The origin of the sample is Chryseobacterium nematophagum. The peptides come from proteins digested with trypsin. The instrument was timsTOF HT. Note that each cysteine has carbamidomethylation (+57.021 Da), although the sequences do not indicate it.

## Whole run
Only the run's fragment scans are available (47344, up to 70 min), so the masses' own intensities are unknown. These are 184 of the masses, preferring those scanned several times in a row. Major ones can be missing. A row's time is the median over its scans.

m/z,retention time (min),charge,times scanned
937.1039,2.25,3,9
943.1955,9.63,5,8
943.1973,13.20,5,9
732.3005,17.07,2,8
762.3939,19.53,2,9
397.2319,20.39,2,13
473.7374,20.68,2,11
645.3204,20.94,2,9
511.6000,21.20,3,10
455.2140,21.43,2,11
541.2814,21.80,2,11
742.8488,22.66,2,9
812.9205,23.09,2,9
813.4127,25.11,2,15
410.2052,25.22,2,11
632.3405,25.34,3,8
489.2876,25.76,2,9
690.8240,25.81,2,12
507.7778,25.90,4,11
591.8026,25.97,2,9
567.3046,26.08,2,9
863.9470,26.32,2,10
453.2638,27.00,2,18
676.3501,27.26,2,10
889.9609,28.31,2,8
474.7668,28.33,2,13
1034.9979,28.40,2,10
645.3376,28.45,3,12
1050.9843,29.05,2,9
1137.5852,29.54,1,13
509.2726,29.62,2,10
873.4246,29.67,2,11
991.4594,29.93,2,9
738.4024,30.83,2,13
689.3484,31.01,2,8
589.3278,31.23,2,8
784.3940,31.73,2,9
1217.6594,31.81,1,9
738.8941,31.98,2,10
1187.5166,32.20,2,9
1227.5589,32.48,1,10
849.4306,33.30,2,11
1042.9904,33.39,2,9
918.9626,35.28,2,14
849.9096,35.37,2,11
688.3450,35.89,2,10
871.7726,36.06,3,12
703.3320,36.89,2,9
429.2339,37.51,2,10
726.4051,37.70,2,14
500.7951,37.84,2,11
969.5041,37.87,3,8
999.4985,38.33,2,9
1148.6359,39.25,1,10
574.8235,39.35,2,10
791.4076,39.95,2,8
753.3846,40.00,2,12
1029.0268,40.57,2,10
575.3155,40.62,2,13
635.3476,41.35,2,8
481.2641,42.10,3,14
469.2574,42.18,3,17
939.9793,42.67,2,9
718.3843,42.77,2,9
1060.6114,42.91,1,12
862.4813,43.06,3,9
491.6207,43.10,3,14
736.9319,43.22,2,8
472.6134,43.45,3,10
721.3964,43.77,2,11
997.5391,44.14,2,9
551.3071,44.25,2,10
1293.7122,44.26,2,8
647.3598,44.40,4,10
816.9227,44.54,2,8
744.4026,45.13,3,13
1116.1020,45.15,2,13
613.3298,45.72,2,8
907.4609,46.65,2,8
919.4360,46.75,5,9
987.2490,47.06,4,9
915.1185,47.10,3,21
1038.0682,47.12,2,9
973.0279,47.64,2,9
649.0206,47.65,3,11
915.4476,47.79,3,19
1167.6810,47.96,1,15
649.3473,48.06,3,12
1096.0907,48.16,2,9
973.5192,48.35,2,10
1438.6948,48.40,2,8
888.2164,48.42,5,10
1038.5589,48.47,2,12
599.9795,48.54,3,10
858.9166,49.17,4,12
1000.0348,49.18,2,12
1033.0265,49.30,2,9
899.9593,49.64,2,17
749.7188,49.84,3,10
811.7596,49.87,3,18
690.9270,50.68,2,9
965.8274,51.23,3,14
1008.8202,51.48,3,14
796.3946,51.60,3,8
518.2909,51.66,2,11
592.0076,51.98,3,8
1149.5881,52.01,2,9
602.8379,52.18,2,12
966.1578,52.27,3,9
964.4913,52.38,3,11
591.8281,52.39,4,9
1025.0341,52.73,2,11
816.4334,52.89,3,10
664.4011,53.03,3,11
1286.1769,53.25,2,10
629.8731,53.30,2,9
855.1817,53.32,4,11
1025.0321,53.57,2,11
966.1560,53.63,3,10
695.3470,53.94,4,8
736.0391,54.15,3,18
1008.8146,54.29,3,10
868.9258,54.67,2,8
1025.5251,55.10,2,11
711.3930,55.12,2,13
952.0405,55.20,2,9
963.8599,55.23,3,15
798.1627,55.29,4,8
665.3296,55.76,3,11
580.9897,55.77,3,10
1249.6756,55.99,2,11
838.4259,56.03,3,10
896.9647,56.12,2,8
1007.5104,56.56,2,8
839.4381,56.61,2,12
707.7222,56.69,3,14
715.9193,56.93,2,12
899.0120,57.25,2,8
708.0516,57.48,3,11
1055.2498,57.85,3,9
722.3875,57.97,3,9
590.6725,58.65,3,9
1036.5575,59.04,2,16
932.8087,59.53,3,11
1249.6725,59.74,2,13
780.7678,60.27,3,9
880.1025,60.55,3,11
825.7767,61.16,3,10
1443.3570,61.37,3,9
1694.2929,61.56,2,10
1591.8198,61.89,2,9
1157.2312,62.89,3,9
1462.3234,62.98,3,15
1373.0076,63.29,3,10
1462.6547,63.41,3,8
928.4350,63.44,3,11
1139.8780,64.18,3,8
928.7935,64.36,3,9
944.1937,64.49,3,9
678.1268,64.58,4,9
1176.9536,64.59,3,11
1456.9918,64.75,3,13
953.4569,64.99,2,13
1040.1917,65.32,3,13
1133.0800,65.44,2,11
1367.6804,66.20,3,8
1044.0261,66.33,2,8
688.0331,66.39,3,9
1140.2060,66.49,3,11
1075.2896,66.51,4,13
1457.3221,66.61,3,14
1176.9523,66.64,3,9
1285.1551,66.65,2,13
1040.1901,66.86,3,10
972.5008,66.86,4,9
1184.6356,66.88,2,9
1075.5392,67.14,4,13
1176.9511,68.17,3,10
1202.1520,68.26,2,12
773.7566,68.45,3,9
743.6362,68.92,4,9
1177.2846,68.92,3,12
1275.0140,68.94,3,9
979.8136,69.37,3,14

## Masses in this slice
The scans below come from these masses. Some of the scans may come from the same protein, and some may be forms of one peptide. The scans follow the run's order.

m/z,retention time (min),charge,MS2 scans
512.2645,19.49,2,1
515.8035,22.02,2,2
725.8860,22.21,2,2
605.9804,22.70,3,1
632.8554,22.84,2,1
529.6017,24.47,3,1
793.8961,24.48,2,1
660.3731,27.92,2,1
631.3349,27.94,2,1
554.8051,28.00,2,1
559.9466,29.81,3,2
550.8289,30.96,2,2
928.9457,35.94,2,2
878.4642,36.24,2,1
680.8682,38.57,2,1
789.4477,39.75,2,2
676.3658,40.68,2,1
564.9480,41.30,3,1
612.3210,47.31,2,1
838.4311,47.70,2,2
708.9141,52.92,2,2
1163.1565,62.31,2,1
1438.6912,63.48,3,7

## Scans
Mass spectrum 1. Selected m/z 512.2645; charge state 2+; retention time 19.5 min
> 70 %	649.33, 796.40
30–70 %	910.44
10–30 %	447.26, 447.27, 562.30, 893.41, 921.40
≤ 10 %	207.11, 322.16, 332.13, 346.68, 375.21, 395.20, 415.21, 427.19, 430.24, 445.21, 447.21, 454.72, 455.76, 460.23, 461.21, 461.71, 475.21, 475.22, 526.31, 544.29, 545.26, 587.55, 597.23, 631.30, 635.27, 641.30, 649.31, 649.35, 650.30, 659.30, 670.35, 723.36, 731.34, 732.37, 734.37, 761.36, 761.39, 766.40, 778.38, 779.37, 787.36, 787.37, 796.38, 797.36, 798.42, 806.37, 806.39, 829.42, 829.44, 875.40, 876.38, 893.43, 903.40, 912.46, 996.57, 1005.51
Fragment assignments: 447.26 is y4, 562.30 is y5, 649.33 is y6, 796.40 is y7, 910.44 is y8, 375.21 is b3, 430.24 is y4-17, 545.26 is y5-17, 778.38 is y7-18, 779.37 is y7-17, 893.41 is y8-17, 447.21 is y8-17^2
Proposed peptide: LNFSDGSKR
ID confidence: confident, 99%

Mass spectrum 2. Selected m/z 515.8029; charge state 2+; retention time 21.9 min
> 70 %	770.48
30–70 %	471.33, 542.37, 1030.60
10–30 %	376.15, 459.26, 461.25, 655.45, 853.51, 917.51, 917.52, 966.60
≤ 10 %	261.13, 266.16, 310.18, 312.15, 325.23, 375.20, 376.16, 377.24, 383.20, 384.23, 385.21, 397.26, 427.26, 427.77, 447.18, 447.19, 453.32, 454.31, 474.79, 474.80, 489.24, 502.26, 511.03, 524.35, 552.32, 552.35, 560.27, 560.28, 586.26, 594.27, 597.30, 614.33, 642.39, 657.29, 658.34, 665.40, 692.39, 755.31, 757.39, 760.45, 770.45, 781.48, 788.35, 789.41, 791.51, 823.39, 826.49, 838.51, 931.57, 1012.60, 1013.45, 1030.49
Fragment assignments: 471.33 is y4, 542.37 is y5, 655.45 is y6, 770.48 is y7, 917.51 is y8, 459.26 is y8^2, 261.13 is b2, 376.15 is b3, 489.24 is b4, 560.27 is b5, 453.32 is y4-18, 454.31 is y4-17, 853.51 is y8-64, 312.15 is b3-64, 692.39 is b7-64, 461.25 is a4, 1030.60 is prec, 325.23 is internal PVK, 447.19 is internal M(ox)DIA
Proposed peptide: LM(ox)DIAPVKK
ID confidence: confident, 99%

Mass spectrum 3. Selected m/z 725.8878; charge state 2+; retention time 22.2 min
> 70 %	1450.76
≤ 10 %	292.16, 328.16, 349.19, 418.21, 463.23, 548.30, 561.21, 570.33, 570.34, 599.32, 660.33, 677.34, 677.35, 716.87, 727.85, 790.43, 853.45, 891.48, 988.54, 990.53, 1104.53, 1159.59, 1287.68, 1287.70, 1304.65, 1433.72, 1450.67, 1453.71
Fragment assignments: 548.30 is y5, 677.35 is y6, 790.43 is y7, 891.48 is y8, 988.54 is y9, 1159.59 is y11, 1287.70 is y12, 292.16 is b2, 349.19 is b3, 463.23 is b4, 1104.53 is b10, 1304.65 is b12, 660.33 is y6-17, 716.87 is prec-18^2, 1450.76 is prec
Proposed peptide: YKGNPTIESNISK
ID confidence: confident, 99%

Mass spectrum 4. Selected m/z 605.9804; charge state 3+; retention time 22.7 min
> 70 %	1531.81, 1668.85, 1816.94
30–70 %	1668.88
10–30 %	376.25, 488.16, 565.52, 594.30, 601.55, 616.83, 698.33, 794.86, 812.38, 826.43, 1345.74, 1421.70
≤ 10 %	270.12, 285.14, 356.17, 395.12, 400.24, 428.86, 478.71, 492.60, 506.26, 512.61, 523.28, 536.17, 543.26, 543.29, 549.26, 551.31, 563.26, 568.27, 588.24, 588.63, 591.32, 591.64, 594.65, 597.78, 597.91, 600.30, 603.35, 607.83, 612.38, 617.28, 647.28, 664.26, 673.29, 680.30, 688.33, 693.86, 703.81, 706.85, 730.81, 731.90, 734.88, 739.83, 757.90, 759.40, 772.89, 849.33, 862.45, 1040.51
Fragment assignments: 376.25 is y3, 616.83 is y10^2, 1345.74 is y11, 1531.81 is y13, 1668.85 is y14, 356.17 is b3, 607.83 is y10-18^2, 757.90 is y13-17^2, 826.43 is y14-17^2, 600.30 is prec-17^3
Proposed peptide: FHADIKDQEDQIKTK
ID confidence: fairly confident, 90%

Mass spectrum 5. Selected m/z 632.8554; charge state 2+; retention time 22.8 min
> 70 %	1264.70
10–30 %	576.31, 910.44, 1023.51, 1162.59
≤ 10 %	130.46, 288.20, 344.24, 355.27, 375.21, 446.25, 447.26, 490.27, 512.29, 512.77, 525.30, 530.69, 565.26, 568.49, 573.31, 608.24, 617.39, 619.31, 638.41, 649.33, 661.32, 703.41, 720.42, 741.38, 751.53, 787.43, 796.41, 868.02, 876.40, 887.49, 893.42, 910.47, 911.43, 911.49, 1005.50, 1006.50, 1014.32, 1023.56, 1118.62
Against scan 1, the neutral mass is about 241.18 Da heavier. Shared peaks include that scan's y4, y6, y7 and y8.
Fragment assignments: 447.26 is y4, 649.33 is y6, 796.41 is y7, 910.44 is y8, 1023.51 is y9, 576.31 is y10^2, 355.27 is b3, 703.41 is b6, 893.42 is y8-17, 1005.50 is y9-18, 1006.50 is y9-17, 1264.70 is prec
Proposed peptide: IKLNFSDGSKR
ID confidence: confident, 99%

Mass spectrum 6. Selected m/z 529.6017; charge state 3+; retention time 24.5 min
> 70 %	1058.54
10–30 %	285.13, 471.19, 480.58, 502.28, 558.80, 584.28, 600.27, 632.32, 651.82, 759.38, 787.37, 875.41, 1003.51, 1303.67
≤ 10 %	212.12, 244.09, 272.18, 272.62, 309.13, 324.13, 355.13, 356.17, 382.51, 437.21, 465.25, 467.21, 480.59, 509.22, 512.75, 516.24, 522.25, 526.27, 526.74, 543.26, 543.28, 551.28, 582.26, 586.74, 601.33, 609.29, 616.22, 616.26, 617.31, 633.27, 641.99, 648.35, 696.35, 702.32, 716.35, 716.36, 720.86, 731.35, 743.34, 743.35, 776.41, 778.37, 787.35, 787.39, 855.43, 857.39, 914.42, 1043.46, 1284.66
Fragment assignments: 632.32 is y5, 875.41 is y7, 1003.51 is y8, 558.80 is y9^2, 651.82 is y11^2, 480.58 is y12^3, 285.13 is b2, 356.17 is b3, 471.19 is b4, 584.28 is b5, 600.27 is b10^2, 743.35 is y6-17, 857.39 is y7-18, 1284.66 is y11-18, 324.13 is internal HAD, 437.21 is internal HADI
Proposed peptide: FHADIKDQEDQIK
ID confidence: confident, 99%

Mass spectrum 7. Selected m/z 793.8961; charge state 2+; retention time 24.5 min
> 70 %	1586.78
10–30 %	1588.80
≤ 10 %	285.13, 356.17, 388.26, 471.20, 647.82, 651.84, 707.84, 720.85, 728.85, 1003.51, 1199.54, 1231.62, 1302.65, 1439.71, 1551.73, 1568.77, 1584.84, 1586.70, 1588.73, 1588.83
Same neutral mass as scan 6, at another charge and at about the same time. Shared peaks include that scan's b2, b3, b4, y8 and y11^2.
Fragment assignments: 388.26 is y3, 1003.51 is y8, 1231.62 is y10, 1302.65 is y11, 651.84 is y11^2, 1439.71 is y12, 285.13 is b2, 356.17 is b3, 471.20 is b4, 1199.54 is b10, 720.85 is b12^2, 1586.78 is prec
Proposed peptide: FHADIKDQEDQIK
ID confidence: fairly confident, 90%

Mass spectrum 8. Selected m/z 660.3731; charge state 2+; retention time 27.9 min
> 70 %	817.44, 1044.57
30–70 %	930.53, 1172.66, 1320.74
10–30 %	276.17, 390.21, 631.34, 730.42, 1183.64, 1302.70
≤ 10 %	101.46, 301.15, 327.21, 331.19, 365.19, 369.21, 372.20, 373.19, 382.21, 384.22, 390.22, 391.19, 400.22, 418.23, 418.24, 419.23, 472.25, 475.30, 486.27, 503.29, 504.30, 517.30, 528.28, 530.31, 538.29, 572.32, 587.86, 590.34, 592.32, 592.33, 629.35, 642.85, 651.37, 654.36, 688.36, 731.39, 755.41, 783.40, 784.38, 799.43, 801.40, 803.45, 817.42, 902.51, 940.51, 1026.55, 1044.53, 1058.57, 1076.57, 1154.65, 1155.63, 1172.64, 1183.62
Fragment assignments: 331.19 is y3, 418.23 is y4, 517.30 is y5, 631.34 is y6, 730.42 is y7, 817.44 is y8, 930.53 is y9, 1044.57 is y10, 1172.66 is y11, 276.17 is b2, 390.21 is b3, 503.29 is b4, 590.34 is b5, 803.45 is b7, 902.51 is b8, 1076.57 is b10, 400.22 is y4-18, 799.43 is y8-18, 1026.55 is y10-18, 1154.65 is y11-18, 372.20 is b3-18, 373.19 is b3-17, 486.27 is b4-17, 572.32 is b5-18, 1058.57 is b10-18, 1155.63 is b11-18, 475.30 is a4, 651.37 is prec-18^2, 301.15 is internal SVN
Proposed peptide: FKNISVNVSSPK
ID confidence: confident, 99%

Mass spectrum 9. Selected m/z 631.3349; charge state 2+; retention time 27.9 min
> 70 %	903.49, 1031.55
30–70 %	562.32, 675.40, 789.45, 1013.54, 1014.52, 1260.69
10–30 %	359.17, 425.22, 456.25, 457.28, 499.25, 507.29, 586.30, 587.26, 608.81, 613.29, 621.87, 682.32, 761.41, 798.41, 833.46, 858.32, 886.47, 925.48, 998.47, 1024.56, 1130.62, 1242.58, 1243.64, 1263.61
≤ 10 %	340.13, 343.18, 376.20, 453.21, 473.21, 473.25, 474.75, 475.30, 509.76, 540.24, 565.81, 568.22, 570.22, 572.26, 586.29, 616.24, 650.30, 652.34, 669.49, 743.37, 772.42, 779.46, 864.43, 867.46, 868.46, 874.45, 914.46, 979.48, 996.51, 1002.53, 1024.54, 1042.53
Fragment assignments: 475.30 is y4, 562.32 is y5, 675.40 is y6, 789.45 is y7, 903.49 is y8, 1031.55 is y9, 1130.62 is y10, 565.81 is y10^2, 359.17 is b3, 473.21 is b4, 587.26 is b5, 457.28 is y4-18, 772.42 is y7-17, 886.47 is y8-17, 1013.54 is y9-18, 1014.52 is y9-17
Proposed peptide: MVQNNLSQLSK
ID confidence: confident, 99%

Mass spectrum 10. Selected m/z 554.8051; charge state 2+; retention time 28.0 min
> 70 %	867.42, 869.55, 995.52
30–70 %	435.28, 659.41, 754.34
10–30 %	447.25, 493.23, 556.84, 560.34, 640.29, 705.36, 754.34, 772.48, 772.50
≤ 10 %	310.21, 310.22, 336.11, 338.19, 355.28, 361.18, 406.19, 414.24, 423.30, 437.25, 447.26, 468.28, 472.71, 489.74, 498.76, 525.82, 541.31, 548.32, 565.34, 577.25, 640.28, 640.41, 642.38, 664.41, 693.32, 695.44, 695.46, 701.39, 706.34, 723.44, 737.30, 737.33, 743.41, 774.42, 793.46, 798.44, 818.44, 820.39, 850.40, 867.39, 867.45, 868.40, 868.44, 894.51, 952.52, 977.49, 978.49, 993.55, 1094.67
Relative to scan 5, this peptide measures about 156.10 Da lighter. Moved by the same mass: scan 5's y6 to 493.23 (y5 here), y7 to 640.29 (y6 here), y8 to 754.34 (y7 here), y9 to 867.42 (y8 here).
Fragment assignments: 406.19 is y4, 493.23 is y5, 640.29 is y6, 754.34 is y7, 867.42 is y8, 995.52 is y9, 818.44 is b7, 737.30 is y7-17, 850.40 is y8-17, 977.49 is y9-18, 978.49 is y9-17, 489.74 is y9-17^2
Proposed peptide: IKLNFSDGSK
ID confidence: confident, 99%

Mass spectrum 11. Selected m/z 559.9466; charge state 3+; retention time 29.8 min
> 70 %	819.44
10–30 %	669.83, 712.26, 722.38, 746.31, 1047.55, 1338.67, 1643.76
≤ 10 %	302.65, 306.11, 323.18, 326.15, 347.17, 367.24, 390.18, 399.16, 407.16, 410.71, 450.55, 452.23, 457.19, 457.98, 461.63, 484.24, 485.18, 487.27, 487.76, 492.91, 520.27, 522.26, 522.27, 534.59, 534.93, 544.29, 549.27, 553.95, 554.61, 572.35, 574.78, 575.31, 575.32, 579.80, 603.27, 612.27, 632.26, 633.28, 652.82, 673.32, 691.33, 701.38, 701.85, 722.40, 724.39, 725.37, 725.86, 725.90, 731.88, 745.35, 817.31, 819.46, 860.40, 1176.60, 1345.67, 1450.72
Fragment assignments: 575.31 is y5, 722.38 is y6, 819.44 is y7, 1047.55 is y9, 1338.67 is y11, 669.83 is y11^2, 746.31 is b6, 1345.67 is b11, 673.32 is b11^2, 701.85 is b12^2, 579.80 is y10-17^2, 725.37 is y12-17^2, 487.27 is internal PFNK, 544.29 is internal PFNKG, 745.35 is internal PQYQDL
Proposed peptide: NPQYQDLPFNKGEK
ID confidence: confident, 99%

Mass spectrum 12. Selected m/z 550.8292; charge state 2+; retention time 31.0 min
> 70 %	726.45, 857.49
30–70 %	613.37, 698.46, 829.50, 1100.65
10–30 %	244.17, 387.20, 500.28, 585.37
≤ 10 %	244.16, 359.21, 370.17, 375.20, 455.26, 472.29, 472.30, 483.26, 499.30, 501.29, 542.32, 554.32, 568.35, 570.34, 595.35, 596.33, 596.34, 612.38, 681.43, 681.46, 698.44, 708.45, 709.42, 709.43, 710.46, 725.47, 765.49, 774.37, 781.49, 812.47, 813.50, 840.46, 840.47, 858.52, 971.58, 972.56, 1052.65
Fragment assignments: 244.17 is y2, 375.20 is y3, 387.20 is b3, 500.28 is b4, 613.37 is b5, 726.45 is b6, 857.49 is b7, 370.17 is b3-17, 483.26 is b4-17, 595.35 is b5-18, 596.34 is b5-17, 708.45 is b6-18, 709.42 is b6-17, 840.46 is b7-17, 359.21 is a3, 472.29 is a4, 585.37 is a5, 698.46 is a6, 829.50 is a7, 542.32 is prec-17^2, 1100.65 is prec
Proposed peptide: RTEIIIMPK
ID confidence: confident, 99%

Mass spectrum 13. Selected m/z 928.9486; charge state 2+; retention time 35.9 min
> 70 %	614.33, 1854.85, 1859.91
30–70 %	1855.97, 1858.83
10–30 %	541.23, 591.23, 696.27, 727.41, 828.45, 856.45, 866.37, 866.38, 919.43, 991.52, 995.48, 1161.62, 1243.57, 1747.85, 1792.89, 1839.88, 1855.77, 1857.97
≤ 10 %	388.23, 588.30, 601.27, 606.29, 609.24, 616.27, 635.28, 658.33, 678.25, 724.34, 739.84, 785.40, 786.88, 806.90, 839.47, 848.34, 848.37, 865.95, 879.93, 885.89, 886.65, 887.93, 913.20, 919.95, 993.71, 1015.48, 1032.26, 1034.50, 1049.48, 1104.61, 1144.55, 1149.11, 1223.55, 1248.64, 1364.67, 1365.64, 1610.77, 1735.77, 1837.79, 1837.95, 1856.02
Fragment assignments: 388.23 is y3, 614.33 is y5, 727.41 is y6, 828.45 is y7, 991.52 is y8, 1104.61 is y9, 1161.62 is y10, 1248.64 is y11, 1610.77 is y14, 609.24 is b5, 696.27 is b6, 866.38 is b8, 1243.57 is b11, 591.23 is b5-18, 678.25 is b6-18, 848.37 is b8-18, 919.95 is prec-18^2
Proposed peptide: VM(ox)NTM(ox)SGIYTLPENVR
ID confidence: confident, 99%

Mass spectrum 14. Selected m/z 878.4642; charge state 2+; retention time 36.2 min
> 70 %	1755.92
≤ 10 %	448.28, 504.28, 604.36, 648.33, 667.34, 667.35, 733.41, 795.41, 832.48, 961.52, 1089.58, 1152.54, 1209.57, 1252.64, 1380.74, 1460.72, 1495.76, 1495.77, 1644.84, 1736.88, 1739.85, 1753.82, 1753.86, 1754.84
Fragment assignments: 448.28 is y4, 604.36 is y6, 733.41 is y7, 832.48 is y8, 961.52 is y9, 1089.58 is y10, 1252.64 is y11, 1380.74 is y12, 1495.76 is y13, 504.28 is b4, 667.34 is b5, 795.41 is b6, 1152.54 is b9, 1209.57 is b10, 1755.92 is prec
Proposed peptide: IFDKYQEVEGVTSIK
ID confidence: confident, 99%

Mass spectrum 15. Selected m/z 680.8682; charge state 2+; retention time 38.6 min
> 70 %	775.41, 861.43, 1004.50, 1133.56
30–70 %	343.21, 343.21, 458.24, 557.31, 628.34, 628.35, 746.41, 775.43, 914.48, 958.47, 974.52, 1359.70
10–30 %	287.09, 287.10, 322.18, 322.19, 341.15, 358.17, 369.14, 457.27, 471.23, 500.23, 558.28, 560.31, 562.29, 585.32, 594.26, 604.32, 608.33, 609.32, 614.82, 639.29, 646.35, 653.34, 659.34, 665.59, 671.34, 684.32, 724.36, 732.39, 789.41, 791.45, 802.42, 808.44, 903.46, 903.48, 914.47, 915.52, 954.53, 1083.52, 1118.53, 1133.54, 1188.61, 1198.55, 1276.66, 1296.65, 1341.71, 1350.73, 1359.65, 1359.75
Fragment assignments: 343.21 is y3, 458.24 is y4, 557.31 is y5, 628.34 is y6, 775.41 is y7, 903.46 is y8, 1004.50 is y9, 1133.56 is y10, 457.27 is b4, 585.32 is b5, 732.39 is b6, 558.28 is y10-18^2, 614.82 is y11-18^2
Proposed peptide: ILQ(deam)TQFAVDPAR isolated at M+1
ID confidence: fairly confident, 90%

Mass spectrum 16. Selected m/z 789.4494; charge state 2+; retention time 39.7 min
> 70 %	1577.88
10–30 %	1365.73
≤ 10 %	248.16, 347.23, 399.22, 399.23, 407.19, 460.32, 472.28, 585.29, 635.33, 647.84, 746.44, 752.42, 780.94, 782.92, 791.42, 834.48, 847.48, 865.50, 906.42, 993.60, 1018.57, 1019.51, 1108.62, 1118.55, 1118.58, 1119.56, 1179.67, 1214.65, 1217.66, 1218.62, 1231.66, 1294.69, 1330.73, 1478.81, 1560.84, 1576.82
Fragment assignments: 248.16 is y2, 347.23 is y3, 460.32 is y4, 752.42 is y6, 865.50 is y7, 993.60 is y8, 1108.62 is y9, 1179.67 is y10, 1294.69 is y11, 647.84 is y11^2, 1365.73 is y12, 1478.81 is y13, 399.22 is b4, 585.29 is b6, 1118.58 is b10, 1231.66 is b11, 1330.73 is b12, 847.48 is y7-18, 1214.65 is b11-17, 780.94 is prec-17^2, 1577.88 is prec
Proposed peptide: VIADADKLEYIVTK
ID confidence: confident, 99%

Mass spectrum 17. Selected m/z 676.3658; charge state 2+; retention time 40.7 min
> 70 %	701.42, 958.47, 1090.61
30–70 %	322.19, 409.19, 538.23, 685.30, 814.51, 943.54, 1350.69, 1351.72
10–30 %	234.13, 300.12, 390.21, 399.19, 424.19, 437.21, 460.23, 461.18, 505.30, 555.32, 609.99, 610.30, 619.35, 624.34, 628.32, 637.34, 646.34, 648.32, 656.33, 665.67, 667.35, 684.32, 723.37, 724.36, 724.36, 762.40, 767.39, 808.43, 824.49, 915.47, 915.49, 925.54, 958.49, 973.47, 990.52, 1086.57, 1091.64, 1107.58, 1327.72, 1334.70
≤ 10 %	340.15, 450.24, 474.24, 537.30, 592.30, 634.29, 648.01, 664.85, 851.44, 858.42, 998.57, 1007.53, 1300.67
Fragment assignments: 505.30 is y4, 701.42 is y6, 814.51 is y7, 943.54 is y8, 1090.61 is y9, 619.35 is y10^2, 409.19 is b3, 538.23 is b4, 925.54 is y8-18, 537.30 is y9-17^2, 634.29 is b5-17, 958.47 is b8-18, 234.13 is a2, 1351.72 is prec, 555.32 is internal PVETK
Proposed peptide: NFFELPVETKK
ID confidence: confident, 99%

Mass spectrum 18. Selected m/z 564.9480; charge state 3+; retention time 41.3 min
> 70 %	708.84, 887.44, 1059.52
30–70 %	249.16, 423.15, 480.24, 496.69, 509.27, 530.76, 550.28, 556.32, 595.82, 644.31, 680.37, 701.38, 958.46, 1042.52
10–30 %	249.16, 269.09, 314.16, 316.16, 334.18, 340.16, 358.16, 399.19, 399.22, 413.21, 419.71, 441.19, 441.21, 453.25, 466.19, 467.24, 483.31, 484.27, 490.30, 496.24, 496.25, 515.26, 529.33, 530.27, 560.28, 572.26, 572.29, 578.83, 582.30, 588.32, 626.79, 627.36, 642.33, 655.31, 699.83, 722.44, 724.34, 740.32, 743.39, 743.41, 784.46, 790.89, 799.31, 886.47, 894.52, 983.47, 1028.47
Fragment assignments: 701.38 is y5, 887.44 is y7, 958.46 is y8, 1059.52 is y9, 530.27 is y9^2, 644.31 is y11^2, 708.84 is y12^2, 699.83 is y12-18^2, 249.16 is a2, 358.16 is internal EDI
Proposed peptide: LYEDITAGEFLHER
ID confidence: fairly confident, 90%

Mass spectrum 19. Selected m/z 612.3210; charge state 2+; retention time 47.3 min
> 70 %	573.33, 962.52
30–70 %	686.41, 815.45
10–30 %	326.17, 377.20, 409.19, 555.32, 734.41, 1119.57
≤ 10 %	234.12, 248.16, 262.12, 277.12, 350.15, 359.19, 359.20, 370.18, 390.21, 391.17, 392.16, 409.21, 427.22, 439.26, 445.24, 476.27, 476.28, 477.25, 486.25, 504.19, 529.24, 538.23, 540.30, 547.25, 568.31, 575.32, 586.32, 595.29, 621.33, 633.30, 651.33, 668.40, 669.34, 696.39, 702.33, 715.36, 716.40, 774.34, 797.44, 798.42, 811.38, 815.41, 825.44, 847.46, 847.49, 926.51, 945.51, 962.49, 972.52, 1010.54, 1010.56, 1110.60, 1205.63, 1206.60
Relative to scan 17, this peptide measures about 128.09 Da lighter. Shared peaks include that scan's b3 and b4. Shifted by that mass: scan 17's y4 to 377.20 (y3 here), y6 to 573.33 (y5 here), y7 to 686.41 (y6 here), y8 to 815.45 (y7 here), y9 to 962.52 (y8 here).
Fragment assignments: 248.16 is y2, 377.20 is y3, 476.28 is y4, 573.33 is y5, 686.41 is y6, 815.45 is y7, 962.52 is y8, 262.12 is b2, 409.19 is b3, 538.23 is b4, 359.19 is y3-18, 555.32 is y5-18, 668.40 is y6-18, 797.44 is y7-18, 798.42 is y7-17, 945.51 is y8-17, 392.16 is b3-17, 633.30 is b5-18, 234.12 is a2, 277.12 is internal FE, 390.21 is internal FEL, 427.22 is internal PVET, 439.26 is internal ELPV
Proposed peptide: NFFELPVETK
ID confidence: confident, 99%

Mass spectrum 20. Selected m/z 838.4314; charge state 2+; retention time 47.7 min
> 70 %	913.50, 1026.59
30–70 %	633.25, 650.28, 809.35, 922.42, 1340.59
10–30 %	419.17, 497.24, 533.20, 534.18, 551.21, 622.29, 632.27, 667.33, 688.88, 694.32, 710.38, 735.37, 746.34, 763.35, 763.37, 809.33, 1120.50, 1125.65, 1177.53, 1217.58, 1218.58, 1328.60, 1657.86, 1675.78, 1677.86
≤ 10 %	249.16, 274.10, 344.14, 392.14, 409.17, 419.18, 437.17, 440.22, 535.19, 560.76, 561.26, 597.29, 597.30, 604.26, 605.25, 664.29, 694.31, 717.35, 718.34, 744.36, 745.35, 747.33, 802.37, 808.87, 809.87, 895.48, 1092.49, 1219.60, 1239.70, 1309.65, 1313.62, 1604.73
Fragment assignments: 913.50 is y9, 1026.59 is y10, 1125.65 is y11, 1239.70 is y12, 274.10 is b3, 437.17 is b4, 551.21 is b5, 650.28 is b6, 763.37 is b7, 895.48 is y9-18, 533.20 is b5-18, 534.18 is b5-17, 632.27 is b6-18, 633.25 is b6-17, 745.35 is b7-18, 746.34 is b7-17, 409.17 is a4, 622.29 is a6, 735.37 is a7, 597.29 is internal PAAQ(deam)EV
Proposed peptide: TGDYNVLPAAQ(deam)EVLGK
ID confidence: leaning, 80%
Also possible: anything else - doubtful, 20%

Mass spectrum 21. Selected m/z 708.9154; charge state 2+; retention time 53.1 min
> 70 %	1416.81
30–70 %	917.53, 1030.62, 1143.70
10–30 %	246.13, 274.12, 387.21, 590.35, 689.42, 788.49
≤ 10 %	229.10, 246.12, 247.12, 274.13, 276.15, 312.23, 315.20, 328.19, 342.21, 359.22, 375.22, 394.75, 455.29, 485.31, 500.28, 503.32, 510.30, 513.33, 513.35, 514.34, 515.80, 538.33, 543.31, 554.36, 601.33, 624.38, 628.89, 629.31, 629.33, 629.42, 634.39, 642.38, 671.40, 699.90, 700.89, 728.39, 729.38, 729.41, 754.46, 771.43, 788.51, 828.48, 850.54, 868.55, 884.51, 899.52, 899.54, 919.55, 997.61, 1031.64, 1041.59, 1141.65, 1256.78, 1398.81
Fragment assignments: nothing assigned
Proposed peptide: no confident match

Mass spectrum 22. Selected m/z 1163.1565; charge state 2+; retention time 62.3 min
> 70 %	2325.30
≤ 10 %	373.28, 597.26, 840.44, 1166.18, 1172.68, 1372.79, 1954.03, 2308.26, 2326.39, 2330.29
Fragment assignments: 373.28 is y3, 1172.68 is y11, 1372.79 is y13, 840.44 is b8, 597.26 is b6-17, 2325.30 is prec
Proposed peptide: NGVLDDLLLSINSGKGENILIK
ID confidence: tentative, 60%
Also possible: anything else - tentative, 40%

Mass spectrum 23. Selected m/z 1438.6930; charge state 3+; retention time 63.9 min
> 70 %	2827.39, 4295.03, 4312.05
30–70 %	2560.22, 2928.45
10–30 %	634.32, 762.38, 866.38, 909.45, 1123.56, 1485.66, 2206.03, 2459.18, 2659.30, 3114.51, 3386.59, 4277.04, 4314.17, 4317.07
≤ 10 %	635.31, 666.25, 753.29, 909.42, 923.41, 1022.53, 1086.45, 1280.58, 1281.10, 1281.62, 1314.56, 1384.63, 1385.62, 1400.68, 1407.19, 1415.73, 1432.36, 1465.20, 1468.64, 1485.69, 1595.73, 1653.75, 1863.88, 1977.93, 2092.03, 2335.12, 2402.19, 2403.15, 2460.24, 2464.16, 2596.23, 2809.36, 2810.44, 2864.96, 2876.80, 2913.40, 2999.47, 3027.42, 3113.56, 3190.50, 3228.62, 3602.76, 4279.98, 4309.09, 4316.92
Fragment assignments: nothing assigned
Proposed peptide: unassigned
Some peaks fit a peptide that may have been co-isolated: MDFSNASLGYLNATPAVTGPVDLNFTNTNYTIFQGTNNTK [z=3] - 634.32 is y6, 666.25 is b6, 753.29 is b7, 762.38 is y7, 866.38 is b8, 909.45 is y8, 1022.53 is y9, 1086.45 is b10, 1384.63 is b13, 1400.68 is y12, 1485.66 is b14, 1653.75 is b16, 1863.88 is y16, 1977.93 is y17, 2206.03 is y19, 2335.12 is b23, 2459.18 is y22, 2560.22 is y23, 2596.23 is b25, 2659.30 is y24, 2827.39 is y26, 2928.45 is y27, 2999.47 is y28

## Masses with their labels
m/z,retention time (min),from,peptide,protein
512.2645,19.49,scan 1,LNFSDGSKR,Uncharacterized protein (A0A3M7LAC5)
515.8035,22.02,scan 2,LM(ox)DIAPVKK,OmpA-like domain-containing protein (A0A3M7L6L2)
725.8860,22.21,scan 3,YKGNPTIESNISK,DUF4252 domain-containing protein (A0A3M7L650)
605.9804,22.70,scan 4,FHADIKDQEDQIKTK,Zinc ribbon domain protein (A0A3M7TI79)
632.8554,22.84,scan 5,IKLNFSDGSKR,Uncharacterized protein (A0A3M7LAC5)
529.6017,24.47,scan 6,FHADIKDQEDQIK,Zinc ribbon domain protein (A0A3M7TI79)
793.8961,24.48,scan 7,FHADIKDQEDQIK,Zinc ribbon domain protein (A0A3M7TI79)
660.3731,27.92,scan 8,FKNISVNVSSPK,DUF4252 domain-containing protein (A0A3M7L650)
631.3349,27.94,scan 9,MVQNNLSQLSK,DUF4252 domain-containing protein (A0A3M7L650)
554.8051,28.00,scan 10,IKLNFSDGSK,Uncharacterized protein (A0A3M7LAC5)
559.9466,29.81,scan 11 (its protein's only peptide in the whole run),NPQYQDLPFNKGEK,RNA-binding protein (A0A3M7L6K9) (rests on one peptide)
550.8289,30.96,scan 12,RTEIIIMPK,OmpA-like domain-containing protein (A0A3M7L6L2)
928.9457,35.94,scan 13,VM(ox)NTM(ox)SGIYTLPENVR,Uncharacterized protein (A0A3M7LAC5)
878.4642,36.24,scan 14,IFDKYQEVEGVTSIK,DUF4252 domain-containing protein (A0A3M7L650)
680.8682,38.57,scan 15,ILQ(deam)TQFAVDPAR isolated at M+1,OmpA-like domain-containing protein (A0A3M7L6L2)
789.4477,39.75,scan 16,VIADADKLEYIVTK,DUF4252 domain-containing protein (A0A3M7L650)
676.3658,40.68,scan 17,NFFELPVETKK,2-oxoglutarate-dependent ethylene/succinate-forming enzyme (A0A3M7LGM6)
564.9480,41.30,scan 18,LYEDITAGEFLHER,2-oxoglutarate-dependent ethylene/succinate-forming enzyme (A0A3M7LGM6)
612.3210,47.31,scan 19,NFFELPVETK,2-oxoglutarate-dependent ethylene/succinate-forming enzyme (A0A3M7LGM6)
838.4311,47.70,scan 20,TGDYNVLPAAQ(deam)EVLGK (uncertain),"OmpA-like domain-containing protein (A0A3M7L6L2), if the peptide is right"
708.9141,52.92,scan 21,unlabelled,-
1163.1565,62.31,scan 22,NGVLDDLLLSINSGKGENILIK (uncertain),"DUF4252 domain-containing protein (A0A3M7L650), if the peptide is right"
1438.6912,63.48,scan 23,unlabelled,-

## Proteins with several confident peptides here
- Scans 1, 5, 10 and 13: 4 peptides of Uncharacterized protein (D1632_15285, A0A3M7LAC5). These scans cover residues 127-153 of its 205 residues.
- Scans 2, 12 and 15: 3 peptides of OmpA-like domain-containing protein (D1632_17665, A0A3M7L6L2). These scans cover residues 218-229, 255-263 and 270-278 of its 278 residues. Scan 20 may belong here too.
- Scans 3, 8, 9, 14 and 16: 5 peptides of DUF4252 domain-containing protein (D1632_18020, A0A3M7L650). These scans cover residues 28-42, 92-102, 229-242, 262-273 and 404-416 of its 426 residues. Scan 22 may belong here too.
- Scans 4, 6 and 7: 2 peptides of Zinc ribbon domain protein (D1631_13110, A0A3M7TI79). These scans cover residues 57-71 of its 258 residues.
- Scans 17, 18 and 19: 3 peptides of 2-oxoglutarate-dependent ethylene/succinate-forming enzyme (D1632_01545, A0A3M7LGM6). These scans cover residues 58-68 and 294-307 of its 316 residues.